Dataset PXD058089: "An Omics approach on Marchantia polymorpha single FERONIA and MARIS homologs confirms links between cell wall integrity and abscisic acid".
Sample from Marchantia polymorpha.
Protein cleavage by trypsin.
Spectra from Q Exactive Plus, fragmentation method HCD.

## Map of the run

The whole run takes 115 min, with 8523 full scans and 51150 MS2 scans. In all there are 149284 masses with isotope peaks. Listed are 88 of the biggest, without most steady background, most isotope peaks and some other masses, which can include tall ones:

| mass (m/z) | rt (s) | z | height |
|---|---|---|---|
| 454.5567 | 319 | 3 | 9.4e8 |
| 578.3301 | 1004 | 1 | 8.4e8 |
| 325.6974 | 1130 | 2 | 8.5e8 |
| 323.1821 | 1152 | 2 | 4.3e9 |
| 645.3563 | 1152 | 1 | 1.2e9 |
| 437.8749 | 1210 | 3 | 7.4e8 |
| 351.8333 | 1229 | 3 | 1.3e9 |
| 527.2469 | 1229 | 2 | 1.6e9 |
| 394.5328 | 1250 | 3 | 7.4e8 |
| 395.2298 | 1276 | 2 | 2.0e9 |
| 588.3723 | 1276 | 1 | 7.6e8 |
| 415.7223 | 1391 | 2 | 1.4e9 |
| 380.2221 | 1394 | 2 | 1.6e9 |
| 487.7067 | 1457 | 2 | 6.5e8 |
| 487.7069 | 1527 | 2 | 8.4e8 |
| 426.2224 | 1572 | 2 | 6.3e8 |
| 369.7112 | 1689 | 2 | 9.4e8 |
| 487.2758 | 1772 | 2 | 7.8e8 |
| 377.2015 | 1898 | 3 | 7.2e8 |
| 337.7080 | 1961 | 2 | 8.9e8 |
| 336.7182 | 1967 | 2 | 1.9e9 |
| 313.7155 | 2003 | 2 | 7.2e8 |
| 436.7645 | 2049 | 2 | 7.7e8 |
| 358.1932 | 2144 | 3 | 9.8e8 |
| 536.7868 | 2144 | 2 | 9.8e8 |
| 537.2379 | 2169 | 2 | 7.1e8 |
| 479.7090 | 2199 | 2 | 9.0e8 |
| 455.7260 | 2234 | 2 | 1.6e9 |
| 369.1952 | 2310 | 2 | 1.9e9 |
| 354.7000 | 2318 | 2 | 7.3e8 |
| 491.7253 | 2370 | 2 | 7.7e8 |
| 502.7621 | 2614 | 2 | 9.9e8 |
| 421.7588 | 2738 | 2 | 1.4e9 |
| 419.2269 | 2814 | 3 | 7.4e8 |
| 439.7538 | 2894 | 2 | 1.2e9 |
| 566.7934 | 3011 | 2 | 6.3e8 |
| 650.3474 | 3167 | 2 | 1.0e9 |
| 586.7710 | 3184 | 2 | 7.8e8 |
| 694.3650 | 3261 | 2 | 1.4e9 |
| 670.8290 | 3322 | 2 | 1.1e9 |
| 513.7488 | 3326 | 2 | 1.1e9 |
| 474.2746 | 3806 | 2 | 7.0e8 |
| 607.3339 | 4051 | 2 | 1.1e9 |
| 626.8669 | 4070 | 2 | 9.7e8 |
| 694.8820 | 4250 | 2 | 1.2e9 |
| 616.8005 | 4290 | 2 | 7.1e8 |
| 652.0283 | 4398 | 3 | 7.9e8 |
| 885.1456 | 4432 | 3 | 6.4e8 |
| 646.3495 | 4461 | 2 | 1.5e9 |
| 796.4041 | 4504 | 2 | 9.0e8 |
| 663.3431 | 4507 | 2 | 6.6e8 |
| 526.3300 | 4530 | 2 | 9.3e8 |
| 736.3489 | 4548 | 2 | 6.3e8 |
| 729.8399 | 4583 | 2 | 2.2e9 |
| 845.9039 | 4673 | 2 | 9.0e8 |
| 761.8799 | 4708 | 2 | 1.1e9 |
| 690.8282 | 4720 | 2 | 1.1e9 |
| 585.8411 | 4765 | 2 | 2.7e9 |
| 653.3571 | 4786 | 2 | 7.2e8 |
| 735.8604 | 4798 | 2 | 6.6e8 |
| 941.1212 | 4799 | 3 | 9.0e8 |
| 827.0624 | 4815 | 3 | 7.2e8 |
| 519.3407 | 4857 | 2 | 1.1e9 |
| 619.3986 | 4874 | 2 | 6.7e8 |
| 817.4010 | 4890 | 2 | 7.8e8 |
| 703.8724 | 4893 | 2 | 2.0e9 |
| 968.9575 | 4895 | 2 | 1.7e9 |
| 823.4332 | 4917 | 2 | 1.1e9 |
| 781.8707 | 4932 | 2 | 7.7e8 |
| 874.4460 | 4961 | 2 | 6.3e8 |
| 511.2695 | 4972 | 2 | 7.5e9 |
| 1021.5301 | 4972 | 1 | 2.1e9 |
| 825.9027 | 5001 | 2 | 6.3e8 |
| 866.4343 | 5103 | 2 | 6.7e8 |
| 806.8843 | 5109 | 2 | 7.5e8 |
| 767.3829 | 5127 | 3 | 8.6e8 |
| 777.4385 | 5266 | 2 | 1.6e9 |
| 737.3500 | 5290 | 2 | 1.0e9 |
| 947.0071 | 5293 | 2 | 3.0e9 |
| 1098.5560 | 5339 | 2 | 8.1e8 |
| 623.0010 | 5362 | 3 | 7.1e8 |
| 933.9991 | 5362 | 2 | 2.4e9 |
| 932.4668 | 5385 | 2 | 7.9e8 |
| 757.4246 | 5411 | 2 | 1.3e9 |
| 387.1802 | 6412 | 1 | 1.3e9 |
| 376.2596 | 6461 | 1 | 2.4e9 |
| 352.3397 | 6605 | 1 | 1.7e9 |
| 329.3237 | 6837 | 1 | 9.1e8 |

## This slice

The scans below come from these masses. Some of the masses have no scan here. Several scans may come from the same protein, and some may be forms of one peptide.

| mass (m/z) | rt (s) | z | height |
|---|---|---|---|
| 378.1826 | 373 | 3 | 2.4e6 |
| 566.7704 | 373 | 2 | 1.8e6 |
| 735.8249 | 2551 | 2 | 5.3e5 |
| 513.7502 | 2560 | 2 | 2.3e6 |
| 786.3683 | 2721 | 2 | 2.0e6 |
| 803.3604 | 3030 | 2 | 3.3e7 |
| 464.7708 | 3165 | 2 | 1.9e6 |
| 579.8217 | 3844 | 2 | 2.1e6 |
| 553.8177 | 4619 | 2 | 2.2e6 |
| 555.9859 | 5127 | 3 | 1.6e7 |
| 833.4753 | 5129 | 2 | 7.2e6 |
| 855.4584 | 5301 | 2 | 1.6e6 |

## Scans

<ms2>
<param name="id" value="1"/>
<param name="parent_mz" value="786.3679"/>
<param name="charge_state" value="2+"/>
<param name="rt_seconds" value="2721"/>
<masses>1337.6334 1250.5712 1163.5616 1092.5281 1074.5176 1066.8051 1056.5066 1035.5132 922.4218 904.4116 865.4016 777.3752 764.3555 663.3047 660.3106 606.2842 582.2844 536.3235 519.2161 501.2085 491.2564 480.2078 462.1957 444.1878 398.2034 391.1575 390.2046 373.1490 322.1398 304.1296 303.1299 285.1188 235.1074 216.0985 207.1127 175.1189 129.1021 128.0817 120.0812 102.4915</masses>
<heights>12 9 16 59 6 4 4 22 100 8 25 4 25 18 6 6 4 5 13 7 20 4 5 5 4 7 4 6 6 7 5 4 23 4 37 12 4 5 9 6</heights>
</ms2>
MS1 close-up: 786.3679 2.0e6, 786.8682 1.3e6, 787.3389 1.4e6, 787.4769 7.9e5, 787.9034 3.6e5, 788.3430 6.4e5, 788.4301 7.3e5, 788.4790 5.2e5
Interpreted peaks: y1 +R at 175.1189, y4 +TNT at 491.2564, y5 +D at 606.2842, y6 +G at 663.3047, y7 +T at 764.3555, y8 +T at 865.4016, y9 +G at 922.4218, y10 +L at 1035.5132, y11 +G at 1092.5281, y12 +A at 1163.5616, y12++ at 582.2844, y14 +SS at 1337.6334, b2 +SF at 235.1074, b3 +S at 322.1398, b5 +SA at 480.2078, y9-H2O at 904.4116, y11-H2O at 1074.5176, y14-H2O++ at 660.3106, b3-H2O at 304.1296, b4-H2O at 391.1575, b5-H2O at 462.1957, b6-H2O at 519.2161, a2 at 207.1127, int(TN) at 216.0985, int(SSAG) at 303.1299, imm F at 120.0812
Ranking: {"SFSSAGLGTTGDTNTR": "99%"}

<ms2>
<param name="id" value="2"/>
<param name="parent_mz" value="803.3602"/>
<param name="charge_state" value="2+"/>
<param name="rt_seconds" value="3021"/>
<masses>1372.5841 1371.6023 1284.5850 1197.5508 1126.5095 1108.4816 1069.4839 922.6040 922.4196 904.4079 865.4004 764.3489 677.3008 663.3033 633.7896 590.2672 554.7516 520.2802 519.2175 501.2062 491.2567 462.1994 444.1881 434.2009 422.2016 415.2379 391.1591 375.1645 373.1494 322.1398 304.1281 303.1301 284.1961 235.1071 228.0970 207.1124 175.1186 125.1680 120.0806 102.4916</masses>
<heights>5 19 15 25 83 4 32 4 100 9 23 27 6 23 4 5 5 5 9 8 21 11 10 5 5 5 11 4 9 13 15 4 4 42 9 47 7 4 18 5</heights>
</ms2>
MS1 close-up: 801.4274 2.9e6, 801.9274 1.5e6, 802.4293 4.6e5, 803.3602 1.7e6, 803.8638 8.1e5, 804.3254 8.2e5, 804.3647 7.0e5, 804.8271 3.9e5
Interpreted peaks: y1 +R at 175.1186, y4 +TNT at 491.2567, y6 +GD at 663.3033, y7 +T at 764.3489, y8 +T at 865.4004, y9 +G at 922.4196, y10 +F at 1069.4839, y11 +G at 1126.5095, y12 +A at 1197.5508, y13 +S at 1284.5850, y14 +S at 1371.6023, b2 +SF at 235.1071, b3 +S at 322.1398, y9-H2O at 904.4079, y11-H2O++ at 554.7516, y12-H2O++ at 590.2672, y13-H2O++ at 633.7896, y14-H2O++ at 677.3008, b3-H2O at 304.1281, b4-H2O at 391.1591, b5-H2O at 462.1994, b6-H2O at 519.2175, a2 at 207.1124, int(SSAG) at 303.1301, imm F at 120.0806
Ranking: {"SFSSAGFGTTGDTNTR": "99%"}

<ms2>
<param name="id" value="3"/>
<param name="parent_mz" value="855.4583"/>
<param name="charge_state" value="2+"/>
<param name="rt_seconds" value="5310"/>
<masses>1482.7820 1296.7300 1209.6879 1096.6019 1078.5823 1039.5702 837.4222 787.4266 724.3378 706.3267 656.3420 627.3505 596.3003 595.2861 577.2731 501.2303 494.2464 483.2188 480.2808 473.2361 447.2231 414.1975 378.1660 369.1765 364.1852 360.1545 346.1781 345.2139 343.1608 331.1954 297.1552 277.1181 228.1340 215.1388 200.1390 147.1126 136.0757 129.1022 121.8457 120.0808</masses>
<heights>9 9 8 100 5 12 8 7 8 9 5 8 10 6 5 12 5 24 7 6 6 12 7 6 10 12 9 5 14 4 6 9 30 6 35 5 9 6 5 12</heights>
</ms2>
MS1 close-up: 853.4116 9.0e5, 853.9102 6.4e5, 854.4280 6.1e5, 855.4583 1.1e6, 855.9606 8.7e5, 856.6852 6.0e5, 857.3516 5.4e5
Interpreted peaks: y1 +K at 147.1126, y4 +GIY at 480.2808, y5 +F at 627.3505, y10 at 1096.6019, y11 +I at 1209.6879, y12 +S at 1296.7300, y14 +DA at 1482.7820, b2 +NI at 228.1340, b3 +D at 343.1608, b4 +A at 414.1975, b5 +S at 501.2303, y1-H2O at 129.1022, y10-H2O at 1078.5823, b5-H2O at 483.2188, b6-H2O at 596.3003, a2 at 200.1390, a5 at 473.2361, int(TI) at 215.1388, imm F at 120.0808, imm Y at 136.0757
Ranking: {"NIDASIPTGTIFGIYK": "99%"}

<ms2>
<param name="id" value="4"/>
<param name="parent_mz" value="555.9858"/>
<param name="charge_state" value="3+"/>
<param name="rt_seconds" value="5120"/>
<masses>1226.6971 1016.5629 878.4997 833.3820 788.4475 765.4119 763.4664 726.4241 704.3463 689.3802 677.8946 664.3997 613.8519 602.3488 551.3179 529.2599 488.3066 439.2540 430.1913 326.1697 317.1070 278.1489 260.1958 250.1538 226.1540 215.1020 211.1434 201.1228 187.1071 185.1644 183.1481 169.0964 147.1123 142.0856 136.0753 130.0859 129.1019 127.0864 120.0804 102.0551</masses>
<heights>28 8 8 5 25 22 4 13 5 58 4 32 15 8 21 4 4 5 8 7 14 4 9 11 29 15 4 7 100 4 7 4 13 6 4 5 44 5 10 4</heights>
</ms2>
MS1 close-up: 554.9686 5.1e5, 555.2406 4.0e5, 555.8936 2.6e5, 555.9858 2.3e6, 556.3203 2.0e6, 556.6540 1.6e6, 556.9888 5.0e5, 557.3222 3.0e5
Interpreted peaks: y1 +K at 147.1123, y2 +I at 260.1958, y4 +DI at 488.3066, y5 +N at 602.3488, y6 +S at 689.3802, y7 +V at 788.4475, y9 +DI at 1016.5629, y11 +PL at 1226.6971, y11++ at 613.8519, y12++ +K at 677.8946, y13++ +P at 726.4241, b2 +DV at 215.1020, b7 at 765.4119, b8 +I at 878.4997, y1-H2O at 129.1019, y1-NH3 at 130.0859, a2 at 187.1071, int(PL-CO) at 183.1481, int(PL) at 211.1434, int(PK) at 226.1540, int(SND) at 317.1070, int(PLD) at 326.1697, int(SNDI) at 430.1913, int(PLDI) at 439.2540, int(PKPLD) at 551.3179, int(PKPLDI) at 664.3997
Ranking: {"DVPKPLDIVSNDIIK": "99%"}

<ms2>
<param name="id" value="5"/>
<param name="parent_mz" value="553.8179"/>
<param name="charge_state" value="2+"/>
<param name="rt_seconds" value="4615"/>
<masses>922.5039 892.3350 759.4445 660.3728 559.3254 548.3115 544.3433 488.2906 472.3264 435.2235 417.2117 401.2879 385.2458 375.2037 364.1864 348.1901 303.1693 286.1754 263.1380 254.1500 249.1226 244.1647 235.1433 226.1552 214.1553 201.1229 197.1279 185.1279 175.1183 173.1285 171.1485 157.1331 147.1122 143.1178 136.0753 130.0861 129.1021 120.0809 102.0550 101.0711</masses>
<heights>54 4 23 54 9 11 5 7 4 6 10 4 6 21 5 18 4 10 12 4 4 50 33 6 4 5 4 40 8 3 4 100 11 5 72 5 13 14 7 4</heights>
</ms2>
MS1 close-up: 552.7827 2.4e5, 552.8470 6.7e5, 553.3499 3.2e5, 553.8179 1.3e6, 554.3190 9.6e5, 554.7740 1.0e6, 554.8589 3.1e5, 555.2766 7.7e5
Interpreted peaks: y1 +K at 147.1122, y2 +P at 244.1647, y3 +M at 375.2037, y4 +I at 488.2906, y5 +A at 559.3254, y6 +T at 660.3728, y7 +V at 759.4445, y8 +Y at 922.5039, b2 +AI at 185.1279, b3 +Y at 348.1901, b5 +VT at 548.3115, y1-H2O at 129.1021, y1-NH3 at 130.0861, y2-H2O at 226.1552, a2 at 157.1331, int(VT-CO) at 173.1285, int(VT) at 201.1229, int(YV-CO) at 235.1433, int(YV) at 263.1380, int(TAI) at 286.1754, int(YVT) at 364.1864, int(VTAI) at 385.2458, int(YVTA) at 435.2235, imm Y at 136.0753
Ranking: {"AIYVTAIMPK": "99%"}

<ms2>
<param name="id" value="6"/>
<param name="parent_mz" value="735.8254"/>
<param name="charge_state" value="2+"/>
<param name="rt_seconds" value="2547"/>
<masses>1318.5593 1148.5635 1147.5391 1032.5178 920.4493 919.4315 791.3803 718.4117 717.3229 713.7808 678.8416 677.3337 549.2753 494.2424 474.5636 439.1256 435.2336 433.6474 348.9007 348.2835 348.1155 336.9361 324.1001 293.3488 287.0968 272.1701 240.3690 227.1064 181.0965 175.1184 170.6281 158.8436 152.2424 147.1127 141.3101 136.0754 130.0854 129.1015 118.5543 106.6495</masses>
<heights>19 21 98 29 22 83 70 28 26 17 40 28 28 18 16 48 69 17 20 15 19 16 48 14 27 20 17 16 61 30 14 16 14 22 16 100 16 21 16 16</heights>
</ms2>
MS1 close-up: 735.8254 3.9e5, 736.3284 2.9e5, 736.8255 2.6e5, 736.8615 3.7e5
Interpreted peaks: y1 +R at 175.1184, y3 +PY at 435.2336, y4 +N at 549.2753, y5 +Q at 677.3337, y6 +N at 791.3803, y7 +Q at 919.4315, y8 +I at 1032.5178, y9 +D at 1147.5391, b2 +YC(cam) at 324.1001, b3 +D at 439.1256, imm Y at 136.0754
Ranking: {"YC(cam)DIQNQNPYR": "99%"}

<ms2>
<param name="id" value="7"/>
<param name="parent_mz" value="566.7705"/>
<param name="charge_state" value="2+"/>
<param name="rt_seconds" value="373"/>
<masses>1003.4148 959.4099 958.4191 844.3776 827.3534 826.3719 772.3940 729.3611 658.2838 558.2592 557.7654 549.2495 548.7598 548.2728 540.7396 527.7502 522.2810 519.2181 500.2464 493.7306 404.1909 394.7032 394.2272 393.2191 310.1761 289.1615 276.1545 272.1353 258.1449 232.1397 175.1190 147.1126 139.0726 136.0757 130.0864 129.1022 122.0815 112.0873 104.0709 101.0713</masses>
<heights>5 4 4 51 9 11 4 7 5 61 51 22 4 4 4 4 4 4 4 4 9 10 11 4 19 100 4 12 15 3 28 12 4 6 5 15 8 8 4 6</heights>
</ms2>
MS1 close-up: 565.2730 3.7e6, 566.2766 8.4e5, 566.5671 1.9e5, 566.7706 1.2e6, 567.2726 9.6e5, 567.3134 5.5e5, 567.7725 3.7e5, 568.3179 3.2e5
Interpreted peaks: y1 +R at 175.1190, y2 +N at 289.1615, y3 +D at 404.1909, y4 +D at 519.2181, y6++ +IR at 394.7032, b6 at 729.3611, b7 +D at 844.3776, b8 +N at 958.4191, y2-NH3 at 272.1353, y5-NH3 at 658.2838, y8-H2O++ at 493.7306, b7-H2O at 826.3719, b7-NH3 at 827.3534, a1 at 101.0713, prec-H2O++ at 557.7654, prec-NH3++ at 558.2592, int(IRDD) at 500.2464, imm R-NH3 at 112.0873
Ranking: {"QSEIRDDNR": "99%"}

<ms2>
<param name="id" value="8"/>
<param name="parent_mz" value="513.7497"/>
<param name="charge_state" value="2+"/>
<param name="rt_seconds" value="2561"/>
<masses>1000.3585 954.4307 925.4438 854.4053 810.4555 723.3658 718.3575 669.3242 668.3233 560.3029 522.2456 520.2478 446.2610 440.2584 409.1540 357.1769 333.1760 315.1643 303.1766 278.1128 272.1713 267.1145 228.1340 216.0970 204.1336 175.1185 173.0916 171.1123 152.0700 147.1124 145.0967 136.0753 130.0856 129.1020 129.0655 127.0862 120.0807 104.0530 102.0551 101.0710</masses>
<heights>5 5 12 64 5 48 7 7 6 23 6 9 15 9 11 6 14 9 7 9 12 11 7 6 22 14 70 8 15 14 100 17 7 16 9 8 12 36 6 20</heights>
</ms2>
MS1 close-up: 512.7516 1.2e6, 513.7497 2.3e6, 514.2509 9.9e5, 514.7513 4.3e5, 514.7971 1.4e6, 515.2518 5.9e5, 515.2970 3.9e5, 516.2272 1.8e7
Interpreted peaks: y1 +K at 147.1124, y2 +G at 204.1336, y3 +E at 333.1760, y4 +L at 446.2610, y5 +N at 560.3029, y6 +Y at 723.3658, y7 +M at 854.4053, y8 +A at 925.4438, b2 +TA at 173.0916, y1-H2O at 129.1020, y1-NH3 at 130.0856, y3-H2O at 315.1643, a2 at 145.0967, int(NL) at 228.1340, int(YN) at 278.1128, int(NLE) at 357.1769, int(MYN) at 409.1540, imm E at 102.0551, imm M at 104.0530, imm Y at 136.0753
Ranking: {"TAMYNLEGK": "99%"}

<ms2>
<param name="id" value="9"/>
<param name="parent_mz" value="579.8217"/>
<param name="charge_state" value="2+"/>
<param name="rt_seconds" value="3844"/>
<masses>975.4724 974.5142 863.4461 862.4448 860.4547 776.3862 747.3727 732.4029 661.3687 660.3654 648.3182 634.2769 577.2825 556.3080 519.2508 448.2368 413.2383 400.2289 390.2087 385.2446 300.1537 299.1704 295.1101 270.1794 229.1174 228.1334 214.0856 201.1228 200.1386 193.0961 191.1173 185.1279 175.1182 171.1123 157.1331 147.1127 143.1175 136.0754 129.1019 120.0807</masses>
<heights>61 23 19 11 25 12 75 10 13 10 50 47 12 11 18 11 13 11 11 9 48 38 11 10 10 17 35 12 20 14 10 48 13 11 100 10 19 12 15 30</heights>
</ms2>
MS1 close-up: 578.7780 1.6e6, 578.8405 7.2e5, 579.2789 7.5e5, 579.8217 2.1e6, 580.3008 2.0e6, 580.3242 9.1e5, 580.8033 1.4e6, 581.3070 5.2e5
Interpreted peaks: y1 +K at 147.1127, y4 +ATE at 448.2368, y5 +E at 577.2825, y6 +A at 648.3182, y9 +NLV at 974.5142, b2 +AL at 185.1279, b3 +N at 299.1704, y1-H2O at 129.1019, a2 at 157.1331
Ranking: {"ALNLVAEATEK": "99%"}
Further peaks fit a co-eluting peptide: AIDLIDEAGSR/2 at m/z 580.30, with y1 at 175.1182, b3 at 300.1537, y4 at 390.2087, b4 at 413.2383, y5 at 519.2508, y6 at 634.2769, y9 at 975.4724

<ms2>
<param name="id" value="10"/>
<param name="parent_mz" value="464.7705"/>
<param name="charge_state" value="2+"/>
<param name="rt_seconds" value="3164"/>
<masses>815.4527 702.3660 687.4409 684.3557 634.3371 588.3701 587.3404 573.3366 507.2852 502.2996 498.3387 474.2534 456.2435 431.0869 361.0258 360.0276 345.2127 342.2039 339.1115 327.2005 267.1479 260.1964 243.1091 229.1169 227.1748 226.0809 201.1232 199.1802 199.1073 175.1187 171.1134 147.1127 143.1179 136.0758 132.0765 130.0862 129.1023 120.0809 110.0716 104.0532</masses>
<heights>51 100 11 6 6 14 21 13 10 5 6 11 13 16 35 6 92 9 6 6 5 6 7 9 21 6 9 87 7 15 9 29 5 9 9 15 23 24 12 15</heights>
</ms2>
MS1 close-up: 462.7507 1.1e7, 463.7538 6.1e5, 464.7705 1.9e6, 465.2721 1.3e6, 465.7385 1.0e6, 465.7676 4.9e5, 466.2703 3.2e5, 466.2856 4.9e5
Interpreted peaks: y1 +K at 147.1127, y3 +PT at 345.2127, y4 +E at 474.2534, y5 +I at 587.3404, y6 +D at 702.3660, y7 +L at 815.4527, b2 +IL at 227.1748, b3 +D at 342.2039, y1-H2O at 129.1023, y1-NH3 at 130.0862, y3-H2O at 327.2005, y4-H2O at 456.2435, y4-NH3++ at 229.1169, y6-H2O at 684.3557, a2 at 199.1802, int(PT-CO) at 171.1134, int(PT) at 199.1073
Ranking: {"ILDIEPTK": "99%"}

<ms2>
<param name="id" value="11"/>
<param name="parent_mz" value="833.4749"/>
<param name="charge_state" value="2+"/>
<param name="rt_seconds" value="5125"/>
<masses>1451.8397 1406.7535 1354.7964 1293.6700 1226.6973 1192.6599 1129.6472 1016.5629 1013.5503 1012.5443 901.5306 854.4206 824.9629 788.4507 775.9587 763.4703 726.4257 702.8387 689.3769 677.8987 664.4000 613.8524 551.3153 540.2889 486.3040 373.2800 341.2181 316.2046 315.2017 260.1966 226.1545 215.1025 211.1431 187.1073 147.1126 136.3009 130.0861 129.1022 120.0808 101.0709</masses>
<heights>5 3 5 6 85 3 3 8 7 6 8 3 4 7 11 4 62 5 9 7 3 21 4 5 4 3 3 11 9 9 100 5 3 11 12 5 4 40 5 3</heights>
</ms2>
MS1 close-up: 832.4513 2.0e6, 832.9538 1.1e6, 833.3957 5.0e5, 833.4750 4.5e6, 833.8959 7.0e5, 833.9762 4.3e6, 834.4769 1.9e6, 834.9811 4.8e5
The same neutral mass as scan 4, in a different charge state and at about the same time. The peaks in common include that scan's y2, y6, y7, y9, y11, y11++, y12++ and y13++.
Interpreted peaks: y1 +K at 147.1126, y2 +I at 260.1966, y3 +I at 373.2800, y6 +SND at 689.3769, y7 +V at 788.4507, y8 +I at 901.5306, y9 +D at 1016.5629, y10 +L at 1129.6472, y11 +P at 1226.6973, y11++ at 613.8524, y12 +K at 1354.7964, y12++ at 677.8987, y13 +P at 1451.8397, y13++ at 726.4257, y14++ +V at 775.9587, b2 +DV at 215.1025, b12 at 1293.6700, b13 +I at 1406.7535, y1-H2O at 129.1022, y1-NH3 at 130.0861, a2 at 187.1073, prec-NH3++ at 824.9629, int(PL) at 211.1431, int(PK) at 226.1545, int(PKPLD) at 551.3153, int(PKPLDI) at 664.4000
Ranking: {"DVPKPLDIVSNDIIK": "99%"}

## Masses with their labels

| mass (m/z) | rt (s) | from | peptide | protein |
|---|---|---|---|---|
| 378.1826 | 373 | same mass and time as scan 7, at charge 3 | QSEIRDDNR | Protein GPR107 (A0A176WI25) |
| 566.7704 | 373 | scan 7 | QSEIRDDNR | Protein GPR107 (A0A176WI25) |
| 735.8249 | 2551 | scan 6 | YC(cam)DIQNQNPYR | a variant or close relative of Chitin-binding type-1 domain-containing protein (A0A176WR48) |
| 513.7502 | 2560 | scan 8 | TAMYNLEGK | Protein GPR107 (A0A176WI25) |
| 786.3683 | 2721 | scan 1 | SFSSAGLGTTGDTNTR | a variant or close relative of Chitin-binding type-1 domain-containing protein (A0A176WR48) |
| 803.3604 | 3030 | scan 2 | SFSSAGFGTTGDTNTR | Chitin-binding type-1 domain-containing protein (A0A176WR48) |
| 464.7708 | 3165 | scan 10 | ILDIEPTK | fructose-bisphosphatase (A0A176W1H0) |
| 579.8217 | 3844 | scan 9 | ALNLVAEATEK | Protein GPR107 (A0A176WI25) |
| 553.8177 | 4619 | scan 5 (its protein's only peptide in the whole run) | AIYVTAIMPK | AB hydrolase-1 domain-containing protein (A0A176WGQ5) (rests on one peptide) |
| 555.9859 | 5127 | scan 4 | DVPKPLDIVSNDIIK | fructose-bisphosphatase (A0A176W1H0) |
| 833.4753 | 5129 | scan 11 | DVPKPLDIVSNDIIK | fructose-bisphosphatase (A0A176W1H0) |
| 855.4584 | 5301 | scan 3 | NIDASIPTGTIFGIYK | fructose-bisphosphatase (A0A176W1H0) |

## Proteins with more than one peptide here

- Scans 1, 2 and 6: 3 peptides of Chitin-binding type-1 domain-containing protein (AXG93_2841s1240, A0A176WR48) or of its close relatives.
- Scans 3, 4, 10 and 11: 3 peptides of fructose-bisphosphatase (AXG93_3882s1000, A0A176W1H0). These scans cover residues 136-150, 190-205 and 368-375 of its 409 residues.
- Scans 7, 8 and 9: 3 peptides of Protein GPR107 (AXG93_1838s1160, A0A176WI25). These scans cover residues 152-160, 276-284 and 342-352 of its 565 residues.